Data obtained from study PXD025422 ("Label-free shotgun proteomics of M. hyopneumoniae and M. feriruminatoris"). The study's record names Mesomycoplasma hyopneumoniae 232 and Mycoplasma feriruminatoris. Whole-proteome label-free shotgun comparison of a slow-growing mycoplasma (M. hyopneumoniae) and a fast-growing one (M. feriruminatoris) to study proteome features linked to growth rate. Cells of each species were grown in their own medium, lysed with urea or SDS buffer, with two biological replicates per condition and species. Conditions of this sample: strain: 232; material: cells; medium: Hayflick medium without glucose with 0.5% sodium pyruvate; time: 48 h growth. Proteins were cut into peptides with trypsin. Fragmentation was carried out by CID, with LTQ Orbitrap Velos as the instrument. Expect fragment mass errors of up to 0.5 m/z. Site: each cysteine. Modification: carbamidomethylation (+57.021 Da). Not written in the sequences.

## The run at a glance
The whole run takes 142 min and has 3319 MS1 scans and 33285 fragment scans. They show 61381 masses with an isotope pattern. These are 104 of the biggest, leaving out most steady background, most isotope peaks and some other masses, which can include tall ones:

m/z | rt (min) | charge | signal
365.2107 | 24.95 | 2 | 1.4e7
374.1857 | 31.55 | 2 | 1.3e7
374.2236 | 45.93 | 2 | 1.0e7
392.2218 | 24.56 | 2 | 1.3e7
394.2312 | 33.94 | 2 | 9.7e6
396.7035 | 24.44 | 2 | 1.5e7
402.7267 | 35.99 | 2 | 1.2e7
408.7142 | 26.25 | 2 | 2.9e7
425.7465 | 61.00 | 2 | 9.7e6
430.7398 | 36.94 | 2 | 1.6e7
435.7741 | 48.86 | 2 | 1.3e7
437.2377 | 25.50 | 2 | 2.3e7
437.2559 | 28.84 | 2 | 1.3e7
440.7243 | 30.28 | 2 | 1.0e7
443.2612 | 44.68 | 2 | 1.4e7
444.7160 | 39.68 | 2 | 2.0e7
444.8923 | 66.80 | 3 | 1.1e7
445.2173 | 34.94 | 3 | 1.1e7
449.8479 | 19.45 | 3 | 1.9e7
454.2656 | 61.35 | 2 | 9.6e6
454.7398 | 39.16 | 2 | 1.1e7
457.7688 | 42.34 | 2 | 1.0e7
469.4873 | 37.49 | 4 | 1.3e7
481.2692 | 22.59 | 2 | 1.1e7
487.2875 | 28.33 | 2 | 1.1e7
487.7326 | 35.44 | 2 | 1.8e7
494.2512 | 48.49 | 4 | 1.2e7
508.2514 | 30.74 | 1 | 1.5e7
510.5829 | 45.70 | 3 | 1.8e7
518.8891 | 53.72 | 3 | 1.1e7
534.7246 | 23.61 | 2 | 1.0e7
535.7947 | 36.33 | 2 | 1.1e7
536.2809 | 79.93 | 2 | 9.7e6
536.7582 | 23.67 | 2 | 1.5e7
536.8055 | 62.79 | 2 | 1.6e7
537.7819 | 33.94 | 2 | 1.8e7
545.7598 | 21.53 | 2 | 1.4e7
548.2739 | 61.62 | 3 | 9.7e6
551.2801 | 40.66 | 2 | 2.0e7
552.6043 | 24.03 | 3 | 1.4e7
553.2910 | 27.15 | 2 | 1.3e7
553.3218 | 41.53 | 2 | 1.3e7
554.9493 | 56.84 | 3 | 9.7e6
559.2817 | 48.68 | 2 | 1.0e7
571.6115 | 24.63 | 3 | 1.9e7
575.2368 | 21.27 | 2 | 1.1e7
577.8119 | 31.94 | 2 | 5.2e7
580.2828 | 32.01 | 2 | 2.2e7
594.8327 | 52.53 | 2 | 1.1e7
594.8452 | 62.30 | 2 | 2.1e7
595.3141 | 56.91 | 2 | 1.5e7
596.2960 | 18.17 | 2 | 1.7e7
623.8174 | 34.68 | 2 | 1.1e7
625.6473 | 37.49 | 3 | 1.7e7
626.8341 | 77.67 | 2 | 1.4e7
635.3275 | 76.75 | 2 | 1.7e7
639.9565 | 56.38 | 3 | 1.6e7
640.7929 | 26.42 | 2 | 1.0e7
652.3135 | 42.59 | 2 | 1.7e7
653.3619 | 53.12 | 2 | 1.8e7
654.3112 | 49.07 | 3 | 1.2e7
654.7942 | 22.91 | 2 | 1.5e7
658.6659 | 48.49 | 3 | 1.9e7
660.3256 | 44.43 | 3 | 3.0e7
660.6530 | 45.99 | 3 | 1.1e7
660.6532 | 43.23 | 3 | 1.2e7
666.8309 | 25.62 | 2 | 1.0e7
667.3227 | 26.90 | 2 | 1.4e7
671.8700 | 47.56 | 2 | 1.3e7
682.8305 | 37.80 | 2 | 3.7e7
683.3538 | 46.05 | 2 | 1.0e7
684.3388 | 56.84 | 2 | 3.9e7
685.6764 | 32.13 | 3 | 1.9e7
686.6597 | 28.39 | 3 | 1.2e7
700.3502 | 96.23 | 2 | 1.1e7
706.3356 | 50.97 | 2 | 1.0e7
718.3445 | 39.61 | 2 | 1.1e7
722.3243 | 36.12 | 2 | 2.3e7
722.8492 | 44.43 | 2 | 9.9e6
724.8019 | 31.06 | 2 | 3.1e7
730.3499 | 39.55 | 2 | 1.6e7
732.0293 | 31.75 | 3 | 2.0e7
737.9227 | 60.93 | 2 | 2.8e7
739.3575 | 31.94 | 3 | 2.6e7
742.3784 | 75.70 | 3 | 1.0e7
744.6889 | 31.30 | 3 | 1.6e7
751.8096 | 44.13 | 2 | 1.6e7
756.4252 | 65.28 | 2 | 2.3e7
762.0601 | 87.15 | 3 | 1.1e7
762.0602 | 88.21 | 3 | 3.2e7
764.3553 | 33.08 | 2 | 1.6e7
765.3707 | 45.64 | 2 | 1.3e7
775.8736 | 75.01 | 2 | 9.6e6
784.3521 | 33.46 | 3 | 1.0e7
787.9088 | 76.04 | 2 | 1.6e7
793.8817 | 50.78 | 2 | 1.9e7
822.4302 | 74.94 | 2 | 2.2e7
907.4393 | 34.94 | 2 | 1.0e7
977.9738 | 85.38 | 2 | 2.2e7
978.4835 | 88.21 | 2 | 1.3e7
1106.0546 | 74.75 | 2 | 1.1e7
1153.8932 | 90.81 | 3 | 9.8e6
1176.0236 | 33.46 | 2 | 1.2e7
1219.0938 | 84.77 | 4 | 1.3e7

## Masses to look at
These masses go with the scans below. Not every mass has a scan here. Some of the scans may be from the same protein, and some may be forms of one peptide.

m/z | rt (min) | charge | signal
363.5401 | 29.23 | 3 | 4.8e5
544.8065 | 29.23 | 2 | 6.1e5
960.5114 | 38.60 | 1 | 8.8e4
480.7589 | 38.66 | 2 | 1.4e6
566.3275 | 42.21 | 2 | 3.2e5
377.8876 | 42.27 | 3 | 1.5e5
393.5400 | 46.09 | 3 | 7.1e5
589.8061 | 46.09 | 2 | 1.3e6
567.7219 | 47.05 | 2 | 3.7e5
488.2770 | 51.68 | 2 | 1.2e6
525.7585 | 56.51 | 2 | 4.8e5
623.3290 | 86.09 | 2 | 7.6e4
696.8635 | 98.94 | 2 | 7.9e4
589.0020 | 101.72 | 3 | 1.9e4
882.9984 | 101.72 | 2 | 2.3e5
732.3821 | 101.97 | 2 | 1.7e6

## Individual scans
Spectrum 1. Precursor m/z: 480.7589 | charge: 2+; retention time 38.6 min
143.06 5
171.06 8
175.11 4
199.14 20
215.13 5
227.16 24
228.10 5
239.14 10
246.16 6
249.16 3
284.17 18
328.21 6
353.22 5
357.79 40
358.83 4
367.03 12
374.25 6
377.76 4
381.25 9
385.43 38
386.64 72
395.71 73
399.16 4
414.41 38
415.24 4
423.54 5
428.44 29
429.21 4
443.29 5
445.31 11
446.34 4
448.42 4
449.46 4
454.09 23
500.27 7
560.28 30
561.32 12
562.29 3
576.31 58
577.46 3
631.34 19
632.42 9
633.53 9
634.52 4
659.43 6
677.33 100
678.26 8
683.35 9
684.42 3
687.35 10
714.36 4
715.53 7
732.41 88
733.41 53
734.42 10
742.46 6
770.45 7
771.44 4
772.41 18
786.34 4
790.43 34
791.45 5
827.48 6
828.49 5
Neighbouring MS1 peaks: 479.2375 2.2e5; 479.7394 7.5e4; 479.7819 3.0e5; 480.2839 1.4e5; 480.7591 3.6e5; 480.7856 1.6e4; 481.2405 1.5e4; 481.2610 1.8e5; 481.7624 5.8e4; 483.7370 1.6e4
Putative peptide: GLLTDSQAR
Estimated confidence: 0.99
Other candidates: none found
Ion assignments:
y6	677.33
y7++	395.71
y5	576.31
y7	790.43
y7-H2O	772.41
b3	284.17
a7	687.35
b2	171.06
y6 isotope	678.26
b5	500.27
b7	715.53
y2	246.16
y3	374.25
a2	143.06
y7 isotope	791.45
y1	175.11
b8	786.34
y5 isotope	577.46

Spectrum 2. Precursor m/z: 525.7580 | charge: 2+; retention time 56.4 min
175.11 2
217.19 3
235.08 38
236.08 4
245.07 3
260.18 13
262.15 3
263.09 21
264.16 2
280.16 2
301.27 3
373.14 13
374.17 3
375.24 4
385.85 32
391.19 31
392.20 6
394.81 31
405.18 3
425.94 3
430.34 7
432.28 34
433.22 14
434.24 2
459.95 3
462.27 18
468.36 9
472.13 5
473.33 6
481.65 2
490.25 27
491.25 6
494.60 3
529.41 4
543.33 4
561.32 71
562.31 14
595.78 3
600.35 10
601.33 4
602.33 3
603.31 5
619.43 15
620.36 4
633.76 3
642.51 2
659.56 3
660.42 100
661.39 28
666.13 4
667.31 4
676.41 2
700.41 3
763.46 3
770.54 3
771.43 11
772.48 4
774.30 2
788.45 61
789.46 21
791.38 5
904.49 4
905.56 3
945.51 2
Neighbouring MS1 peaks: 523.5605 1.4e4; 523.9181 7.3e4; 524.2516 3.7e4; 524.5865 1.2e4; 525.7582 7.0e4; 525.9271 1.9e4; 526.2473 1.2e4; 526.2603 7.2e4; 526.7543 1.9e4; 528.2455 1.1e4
Putative peptide: DFQVEGDLK
Estimated confidence: 0.99
Other candidates: none found
Ion assignments:
y6	660.42
y5	561.32
y7	788.45
a2	235.08
y4	432.28
y7-H2O++	385.85
b3	391.19
y7++	394.81
y6 isotope	661.39
b4	490.25
b2	263.09
y7 isotope	789.46
a4	462.27
b5	619.43
y5 isotope	562.31
b3-H2O	373.14
y2	260.18
y7-NH3	771.43
y8++	468.36
b4-NH3	473.33
b4 isotope	491.25
b3 isotope	392.20
b7	791.38
b8	904.49
y7-NH3 isotope	772.48
b5 isotope	620.36
y3	375.24
y5-H2O	543.33
b8 isotope	905.56
b2-H2O	245.07
b6	676.41
b7-NH3	774.30

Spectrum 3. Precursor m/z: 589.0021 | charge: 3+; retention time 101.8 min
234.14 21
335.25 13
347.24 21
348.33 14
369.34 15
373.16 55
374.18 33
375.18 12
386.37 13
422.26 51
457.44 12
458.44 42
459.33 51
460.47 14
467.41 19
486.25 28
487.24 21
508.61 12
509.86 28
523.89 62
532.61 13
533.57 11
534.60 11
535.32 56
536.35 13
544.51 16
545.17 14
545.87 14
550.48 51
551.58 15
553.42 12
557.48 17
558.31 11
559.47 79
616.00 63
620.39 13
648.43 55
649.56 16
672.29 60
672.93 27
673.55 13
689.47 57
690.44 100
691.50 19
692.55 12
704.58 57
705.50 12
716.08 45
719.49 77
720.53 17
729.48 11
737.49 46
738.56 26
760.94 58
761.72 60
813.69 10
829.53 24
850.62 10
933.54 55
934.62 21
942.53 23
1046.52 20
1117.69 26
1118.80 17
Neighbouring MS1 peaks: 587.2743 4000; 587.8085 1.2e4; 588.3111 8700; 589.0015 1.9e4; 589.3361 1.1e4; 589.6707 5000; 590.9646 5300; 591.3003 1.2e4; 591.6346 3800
Putative peptide: IPFVQSGFGIAILSTSK
Estimated confidence: 0.99
Other candidates: none found
Ion assignments:
b11++	559.47
y7	719.49
b12++	616.00
b10++	523.89
b13++ or b6	672.29
y14++	704.58
y5	535.32
y6	648.43
b9	933.54
b11-H2O++	550.48
y4	422.26
b14++	716.08
b9-H2O++	458.44
y10-H2O++	509.86
b11	1117.69
y2	234.14
b9 isotope	934.62
b10	1046.52
b9++	467.41
y7 isotope	720.53
b11 isotope	1118.80
y6 isotope	649.56
y5 isotope	536.35
y3	335.25
b4	457.44
b7	729.48

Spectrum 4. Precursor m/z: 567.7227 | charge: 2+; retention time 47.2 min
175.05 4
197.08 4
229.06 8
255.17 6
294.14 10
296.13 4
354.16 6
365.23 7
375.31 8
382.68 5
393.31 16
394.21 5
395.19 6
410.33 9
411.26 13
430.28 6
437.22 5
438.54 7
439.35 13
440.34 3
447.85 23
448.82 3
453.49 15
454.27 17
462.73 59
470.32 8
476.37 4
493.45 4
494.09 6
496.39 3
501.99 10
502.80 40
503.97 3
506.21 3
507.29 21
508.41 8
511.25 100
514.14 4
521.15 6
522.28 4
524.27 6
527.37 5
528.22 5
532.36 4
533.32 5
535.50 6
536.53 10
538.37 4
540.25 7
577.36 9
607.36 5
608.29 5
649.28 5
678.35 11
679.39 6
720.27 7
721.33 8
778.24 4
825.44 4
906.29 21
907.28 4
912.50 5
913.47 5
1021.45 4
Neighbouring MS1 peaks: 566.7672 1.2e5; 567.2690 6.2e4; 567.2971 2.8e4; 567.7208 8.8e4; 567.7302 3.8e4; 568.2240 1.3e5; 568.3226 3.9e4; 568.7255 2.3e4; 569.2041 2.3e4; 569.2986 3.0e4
Putative peptide: unidentified

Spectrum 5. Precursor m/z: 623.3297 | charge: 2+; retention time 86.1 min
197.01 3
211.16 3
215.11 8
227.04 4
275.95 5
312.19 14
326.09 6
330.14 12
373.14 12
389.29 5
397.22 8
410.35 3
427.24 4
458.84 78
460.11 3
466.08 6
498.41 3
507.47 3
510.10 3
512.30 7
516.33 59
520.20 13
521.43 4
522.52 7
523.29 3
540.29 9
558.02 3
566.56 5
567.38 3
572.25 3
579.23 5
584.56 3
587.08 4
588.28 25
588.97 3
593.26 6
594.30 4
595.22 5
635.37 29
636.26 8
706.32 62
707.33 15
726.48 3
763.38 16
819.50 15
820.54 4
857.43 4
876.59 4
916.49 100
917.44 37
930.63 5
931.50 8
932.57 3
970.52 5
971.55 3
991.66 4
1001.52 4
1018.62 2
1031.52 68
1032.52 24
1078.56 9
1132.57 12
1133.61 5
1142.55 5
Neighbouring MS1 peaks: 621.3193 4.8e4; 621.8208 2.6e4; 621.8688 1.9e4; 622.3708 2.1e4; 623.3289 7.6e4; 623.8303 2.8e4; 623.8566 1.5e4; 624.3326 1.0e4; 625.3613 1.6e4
Putative peptide: ITDPIADMLTR
Estimated confidence: 0.99
Other candidates: none found
Ion assignments:
y8	916.49
y8++	458.84
y9	1031.52
y6	706.32
y9++	516.33
y8 isotope	917.44
y5	635.37
y9 isotope	1032.52
y6 isotope	707.33
y7	819.50
b3-H2O	312.19
y4	520.20
y10	1132.57
b3	330.14
b5	540.29
b2	215.11
y5 isotope	636.26
a5	512.30
b6-H2O	593.26
y3	389.29
y10 isotope	1133.61
b9	970.52
y7 isotope	820.54
b8	857.43
b4	427.24
b7	726.48
b9 isotope	971.55

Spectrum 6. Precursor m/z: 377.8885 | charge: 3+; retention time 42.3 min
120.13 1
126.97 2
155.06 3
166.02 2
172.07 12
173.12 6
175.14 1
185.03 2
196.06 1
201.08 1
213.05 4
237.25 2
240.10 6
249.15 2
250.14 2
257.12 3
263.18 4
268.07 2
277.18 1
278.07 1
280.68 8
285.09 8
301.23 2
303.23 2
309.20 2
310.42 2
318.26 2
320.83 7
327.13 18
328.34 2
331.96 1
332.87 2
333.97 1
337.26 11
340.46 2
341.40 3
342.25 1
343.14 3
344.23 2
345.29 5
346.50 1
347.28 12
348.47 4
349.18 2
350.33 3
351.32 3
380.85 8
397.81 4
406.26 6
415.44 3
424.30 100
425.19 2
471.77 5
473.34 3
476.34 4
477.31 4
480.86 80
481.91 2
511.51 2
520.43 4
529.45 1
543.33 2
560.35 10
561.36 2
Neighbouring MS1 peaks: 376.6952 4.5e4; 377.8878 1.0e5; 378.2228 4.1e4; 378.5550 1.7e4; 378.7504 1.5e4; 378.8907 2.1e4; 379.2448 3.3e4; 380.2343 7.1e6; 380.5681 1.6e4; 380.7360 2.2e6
Putative peptide: GNLSSISGLKR
Estimated confidence: 0.95
Other candidates: none found
Ion assignments:
y8++	424.30
y9++	480.86
b2	172.07
y6++	337.26
y5	560.35
b3	285.09
y7++	380.85
y5++	280.68
a3	257.12
y4	473.34
y5 isotope	561.36

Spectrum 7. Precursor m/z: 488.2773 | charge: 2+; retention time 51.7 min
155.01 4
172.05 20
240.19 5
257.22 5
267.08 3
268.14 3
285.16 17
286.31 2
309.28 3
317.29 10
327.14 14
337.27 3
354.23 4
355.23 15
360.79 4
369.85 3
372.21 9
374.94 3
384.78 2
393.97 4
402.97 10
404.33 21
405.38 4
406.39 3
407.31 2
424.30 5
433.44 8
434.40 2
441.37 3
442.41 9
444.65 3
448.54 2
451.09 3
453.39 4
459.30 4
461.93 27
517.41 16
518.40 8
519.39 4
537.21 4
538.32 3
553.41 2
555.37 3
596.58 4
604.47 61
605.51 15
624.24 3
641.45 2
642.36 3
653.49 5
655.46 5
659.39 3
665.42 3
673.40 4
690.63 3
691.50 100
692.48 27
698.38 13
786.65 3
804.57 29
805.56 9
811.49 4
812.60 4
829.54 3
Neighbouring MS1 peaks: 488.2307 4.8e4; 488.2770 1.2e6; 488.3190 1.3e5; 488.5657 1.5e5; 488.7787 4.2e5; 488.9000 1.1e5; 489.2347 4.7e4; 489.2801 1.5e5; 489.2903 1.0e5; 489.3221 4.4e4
Compared with scan 6, the neutral mass is about 156.10 Da lighter. Recurring here: that scan's b2 and b3. Moved by the same mass, divided by the ion's charge: that scan's y4 to 317.29 (y3 here), y5 to 404.33 (y4 here), y9++ to 402.97 (y8++ here).
Putative peptide: GNLSSISGLK
Estimated confidence: 0.99
Other candidates: none found
Ion assignments:
y7	691.50
y6	604.47
y8	804.57
y7 isotope	692.48
y4	404.33
b2	172.05
b3	285.16
y5	517.41
y6 isotope	605.51
b4-NH3	355.23
b8-H2O	698.38
y8++	402.97
y3	317.29
y8 isotope	805.56
b4	372.21
a3	257.22
y4 isotope	405.38
b2-NH3	155.01
b4-H2O	354.23
y7-H2O	673.40
b5	459.30
b9-H2O	811.49
b9	829.54
b7-NH3	642.36
b3-NH3	268.14
b6-NH3	555.37
b7	659.39
b5-H2O	441.37
b7-H2O	641.45

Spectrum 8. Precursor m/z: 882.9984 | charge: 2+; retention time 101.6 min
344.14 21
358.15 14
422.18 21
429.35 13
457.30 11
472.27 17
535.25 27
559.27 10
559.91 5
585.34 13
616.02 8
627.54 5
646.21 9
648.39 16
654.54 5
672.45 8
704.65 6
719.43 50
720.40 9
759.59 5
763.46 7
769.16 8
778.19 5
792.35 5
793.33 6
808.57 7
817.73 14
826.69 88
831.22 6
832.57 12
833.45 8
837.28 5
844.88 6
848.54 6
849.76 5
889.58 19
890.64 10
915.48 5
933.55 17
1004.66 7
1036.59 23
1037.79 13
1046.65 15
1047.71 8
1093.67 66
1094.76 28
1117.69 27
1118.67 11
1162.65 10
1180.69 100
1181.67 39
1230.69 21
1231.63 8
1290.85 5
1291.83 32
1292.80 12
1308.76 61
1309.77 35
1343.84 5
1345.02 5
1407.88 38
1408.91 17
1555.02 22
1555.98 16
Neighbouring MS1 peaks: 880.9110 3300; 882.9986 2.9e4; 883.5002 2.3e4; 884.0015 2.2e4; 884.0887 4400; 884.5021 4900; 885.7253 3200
Same neutral mass as scan 3, at another charge and at about the same time. Shared peaks include that scan's b9, b10, b11, y4, y5, y6, y7 and y14++.
Putative peptide: IPFVQSGFGIAILSTSK
Estimated confidence: 0.99
Other candidates: none found
Ion assignments:
y12	1180.69
y16++	826.69
y11	1093.67
y13	1308.76
y7	719.43
y12 isotope	1181.67
y14	1407.88
y13 isotope	1309.77
y11 isotope	1094.76
b11	1117.69
y5	535.25
y10	1036.59
y15	1555.02
y4	422.18
b12	1230.69
y9	889.58
y14 isotope	1408.91
b9	933.55
y15 isotope	1555.98
y6	648.39
b10	1046.65
b3	358.15
y16-H2O++	817.73
b5	585.34
a4	429.35
y8	832.57
b11 isotope	1118.67
b4	457.30
y12-H2O	1162.65
y9 isotope	890.64
y7 isotope	720.40
y15-H2O++	769.16
y8 isotope	833.45
b12 isotope	1231.63
b10 isotope	1047.71
b6	672.45
a8	848.54
y14++	704.65
y13-H2O	1290.85
y15++	778.19
b9-H2O	915.48
b13	1343.84
b6-H2O	654.54

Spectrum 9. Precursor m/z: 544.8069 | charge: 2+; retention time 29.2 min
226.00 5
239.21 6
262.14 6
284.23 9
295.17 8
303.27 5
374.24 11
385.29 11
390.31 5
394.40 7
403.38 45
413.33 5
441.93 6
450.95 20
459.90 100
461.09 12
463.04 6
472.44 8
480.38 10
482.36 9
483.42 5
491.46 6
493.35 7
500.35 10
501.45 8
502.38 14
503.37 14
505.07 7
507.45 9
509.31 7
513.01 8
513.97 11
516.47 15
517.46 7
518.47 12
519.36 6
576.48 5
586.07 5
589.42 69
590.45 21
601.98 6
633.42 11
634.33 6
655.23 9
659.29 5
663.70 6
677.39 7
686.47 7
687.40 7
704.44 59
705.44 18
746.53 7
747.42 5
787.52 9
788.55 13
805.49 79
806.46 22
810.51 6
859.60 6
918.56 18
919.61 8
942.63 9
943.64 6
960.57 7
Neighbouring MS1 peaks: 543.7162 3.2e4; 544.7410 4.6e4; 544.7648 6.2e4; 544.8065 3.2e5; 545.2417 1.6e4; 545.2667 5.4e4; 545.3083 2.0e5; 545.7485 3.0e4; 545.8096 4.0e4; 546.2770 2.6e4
Against scan 1, the neutral mass is about 128.10 Da heavier. The peaks in common include scan 1's b3 and b5. Moved by the same mass: scan 1's y1 to 303.27 (y2 here), y2 to 374.24 (y3 here), y3 to 502.38 (y4 here), y5 to 704.44 (y6 here), y6 to 805.49 (y7 here).
Putative peptide: GLLTDSQARK
Estimated confidence: 0.99
Other candidates: none found
Ion assignments:
y8++	459.90
y7	805.49
y5	589.42
y6	704.44
y7++	403.38
y7 isotope	806.46
y5 isotope	590.45
y8-H2O++	450.95
y6 isotope	705.44
y8	918.56
y9++	516.47
y4	502.38
y3	374.24
b4	385.29
b5	500.35
b5-H2O	482.36
b3	284.23
b9	942.63
y5++	295.17
y8 isotope	919.61
y6-H2O	686.47
b9 isotope	943.64
y2	303.27

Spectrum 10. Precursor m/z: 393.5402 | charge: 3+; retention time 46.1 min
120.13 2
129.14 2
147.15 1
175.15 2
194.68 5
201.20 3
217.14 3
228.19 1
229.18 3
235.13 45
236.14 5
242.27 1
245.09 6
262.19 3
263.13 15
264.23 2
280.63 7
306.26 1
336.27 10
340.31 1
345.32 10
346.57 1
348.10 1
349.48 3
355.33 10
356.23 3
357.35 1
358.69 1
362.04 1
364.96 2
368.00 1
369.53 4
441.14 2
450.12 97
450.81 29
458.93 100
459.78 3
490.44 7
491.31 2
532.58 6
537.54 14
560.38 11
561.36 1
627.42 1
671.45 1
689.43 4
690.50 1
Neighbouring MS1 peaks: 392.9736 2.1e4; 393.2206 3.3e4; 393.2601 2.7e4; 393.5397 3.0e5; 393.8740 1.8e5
Relative to scan 2, this peptide measures about 128.10 Da heavier. Shared peaks include that scan's b2 and b4. Moved by the same mass, divided by the ion's charge: that scan's y4 to 560.38 (y5 here), y5 to 689.43 (y6 here), y7++ to 458.93 (y8++ here), y8++ to 532.58 (y9++ here).
Putative peptide: DFQVEGDLKK
Estimated confidence: 0.98
Other candidates: none found
Ion assignments:
y8++	458.93
a2	235.13
b2	263.13
y5	560.38
y6-H2O++	336.27
y6++	345.32
y9+++	355.33
b4	490.44
y5++	280.63
b2-H2O	245.09
y9++	532.58
y3++	194.68
y6	689.43
b4 isotope	491.31
y5 isotope	561.36
y6 isotope	690.50

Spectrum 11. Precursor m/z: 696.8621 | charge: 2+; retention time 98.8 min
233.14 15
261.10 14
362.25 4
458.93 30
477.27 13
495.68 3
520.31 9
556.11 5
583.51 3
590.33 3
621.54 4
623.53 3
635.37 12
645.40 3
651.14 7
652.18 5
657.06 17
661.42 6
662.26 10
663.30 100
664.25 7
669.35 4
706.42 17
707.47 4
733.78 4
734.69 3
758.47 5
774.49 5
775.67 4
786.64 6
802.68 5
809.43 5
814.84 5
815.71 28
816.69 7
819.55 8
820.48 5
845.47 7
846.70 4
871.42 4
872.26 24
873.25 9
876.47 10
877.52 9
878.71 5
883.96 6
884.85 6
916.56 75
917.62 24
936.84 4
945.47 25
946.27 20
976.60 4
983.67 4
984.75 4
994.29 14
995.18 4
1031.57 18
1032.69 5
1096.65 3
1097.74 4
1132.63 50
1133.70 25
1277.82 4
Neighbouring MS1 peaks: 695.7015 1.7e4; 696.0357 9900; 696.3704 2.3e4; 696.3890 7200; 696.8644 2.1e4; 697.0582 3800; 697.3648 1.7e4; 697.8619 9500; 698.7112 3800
Compared with scan 5, the neutral mass is about 147.06 Da heavier. The peaks in common include that scan's y4, y5, y6, y7, y8, y8++, y9 and y10. Moved by the same mass: scan 5's b2 to 362.25 (b3 here), b3 to 477.27 (b4 here).
Putative peptide: FITDPIADMLTR
Estimated confidence: 0.99
Other candidates: none found
Ion assignments:
y8	916.56
y10	1132.63
y8++	458.93
y10 isotope	1133.70
y8 isotope	917.62
y9	1031.57
y6	706.42
a2	233.14
b2	261.10
b4	477.27
y5	635.37
y4	520.31
y7	819.55
a8	845.47
y9 isotope	1032.69
y7 isotope	820.48
b7	758.47
b6-H2O	669.35
a9	976.60
y6 isotope	707.47
b3	362.25
y11++	623.53

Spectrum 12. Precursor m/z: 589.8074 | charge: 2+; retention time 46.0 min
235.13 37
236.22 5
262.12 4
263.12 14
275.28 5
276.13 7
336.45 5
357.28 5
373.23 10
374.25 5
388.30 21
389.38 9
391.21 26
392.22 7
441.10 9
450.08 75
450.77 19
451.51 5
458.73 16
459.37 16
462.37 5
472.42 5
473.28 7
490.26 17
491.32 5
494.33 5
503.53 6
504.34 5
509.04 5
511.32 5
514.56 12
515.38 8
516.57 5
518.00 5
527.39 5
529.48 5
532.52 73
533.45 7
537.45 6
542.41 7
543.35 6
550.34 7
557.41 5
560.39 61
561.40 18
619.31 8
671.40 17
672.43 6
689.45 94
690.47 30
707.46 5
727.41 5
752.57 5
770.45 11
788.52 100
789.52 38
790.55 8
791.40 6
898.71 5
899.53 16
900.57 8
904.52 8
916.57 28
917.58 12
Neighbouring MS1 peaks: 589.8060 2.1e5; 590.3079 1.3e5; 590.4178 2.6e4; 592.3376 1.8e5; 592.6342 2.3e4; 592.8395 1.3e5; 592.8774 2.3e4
The same neutral mass as scan 10, in a different charge state and at about the same time. Recurring here: that scan's b2, b4, y5, y6, y8++ and y9++.
Putative peptide: DFQVEGDLKK
Estimated confidence: 0.99
Other candidates: none found
Ion assignments:
y7	788.52
y6	689.45
y9++	532.52
y5	560.39
y7 isotope	789.52
a2	235.13
y6 isotope	690.47
y8	916.57
b3	391.21
y3	388.30
y5 isotope	561.40
y6-H2O	671.40
b4	490.26
y8-NH3	899.53
y8++	458.73
b2	263.12
y8 isotope	917.58
y7-H2O	770.45
b3-H2O	373.23
b5	619.31
y8-NH3 isotope	900.57
b8	904.52
y5-H2O	542.41
b4-NH3	473.28
b3 isotope	392.22
b7	791.40
y2	275.28
b4 isotope	491.32
a4	462.37

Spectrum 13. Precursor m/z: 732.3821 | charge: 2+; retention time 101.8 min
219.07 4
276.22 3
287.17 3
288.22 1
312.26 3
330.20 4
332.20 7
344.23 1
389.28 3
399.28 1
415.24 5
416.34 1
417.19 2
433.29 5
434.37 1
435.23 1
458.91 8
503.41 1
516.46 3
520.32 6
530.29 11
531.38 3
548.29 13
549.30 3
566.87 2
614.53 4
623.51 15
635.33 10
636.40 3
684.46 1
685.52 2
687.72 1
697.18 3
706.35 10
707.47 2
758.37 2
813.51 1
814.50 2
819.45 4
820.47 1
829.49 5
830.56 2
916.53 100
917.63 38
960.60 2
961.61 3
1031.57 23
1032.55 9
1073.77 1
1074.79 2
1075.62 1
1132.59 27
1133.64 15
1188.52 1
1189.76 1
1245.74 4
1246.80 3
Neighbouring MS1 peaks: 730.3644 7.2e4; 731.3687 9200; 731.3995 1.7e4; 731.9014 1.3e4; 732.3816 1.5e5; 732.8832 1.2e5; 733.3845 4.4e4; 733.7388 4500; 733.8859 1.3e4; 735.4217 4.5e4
Relative to scan 11, the neutral mass is about 71.04 Da heavier. The peaks in common include scan 11's y5, y6, y7, y8, y8++, y9, y10 and y11++. Shifted by that mass: scan 11's b2 to 332.20 (b3 here), b3 to 433.29 (b4 here), b4 to 548.29 (b5 here), b7 to 829.49 (b8 here).
Putative peptide: AFITDPIADMLTR
Estimated confidence: 0.99
Other candidates: none found
Ion assignments:
y8	916.53
y8 isotope	917.63
y10	1132.59
y9	1031.57
y11++	623.51
y10 isotope	1133.64
b5	548.29
b5-H2O	530.29
y6	706.35
y5	635.33
y9 isotope	1032.55
y8++	458.91
b3	332.20
b4-H2O	415.24
b4	433.29
b8	829.49
y11	1245.74
b2	219.07
y7	819.45
y9++	516.46
y11 isotope	1246.80
y5 isotope	636.40
b5 isotope	549.30
y3	389.28
b5-H2O isotope	531.38
y2	276.22
b7	758.37
b8 isotope	830.56
y6 isotope	707.47
b4-H2O isotope	416.34
b4 isotope	434.37
y7 isotope	820.47

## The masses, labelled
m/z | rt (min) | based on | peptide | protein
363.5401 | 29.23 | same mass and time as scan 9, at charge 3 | GLLTDSQARK | rpsH
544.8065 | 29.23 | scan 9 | GLLTDSQARK | rpsH
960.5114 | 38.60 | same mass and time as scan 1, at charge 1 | GLLTDSQAR | rpsH
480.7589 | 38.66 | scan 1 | GLLTDSQAR | rpsH
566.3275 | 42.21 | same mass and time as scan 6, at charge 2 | GNLSSISGLKR | rpsH
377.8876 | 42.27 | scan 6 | GNLSSISGLKR | rpsH
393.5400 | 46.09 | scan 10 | DFQVEGDLKK | rpsH
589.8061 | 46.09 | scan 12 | DFQVEGDLKK | rpsH
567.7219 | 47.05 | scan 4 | unlabelled | -
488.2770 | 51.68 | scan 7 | GNLSSISGLK | rpsH
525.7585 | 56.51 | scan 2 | DFQVEGDLK | rpsH
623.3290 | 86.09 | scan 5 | ITDPIADMLTR | rpsH
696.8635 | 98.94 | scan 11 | FITDPIADMLTR | rpsH
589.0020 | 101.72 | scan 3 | IPFVQSGFGIAILSTSK | rpsH
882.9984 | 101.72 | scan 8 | IPFVQSGFGIAILSTSK | rpsH
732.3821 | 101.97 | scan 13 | AFITDPIADMLTR | rpsH

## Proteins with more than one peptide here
- Scans 1, 2, 3, 5, 6, 7, 8, 9, 10, 11, 12 and 13: 10 peptides of Small ribosomal subunit protein uS8 (rpsH, Q601K0, Mesomycoplasma hyopneumoniae). These scans cover residues 2-14, 49-58, 68-78 and 93-119 of its 131 residues.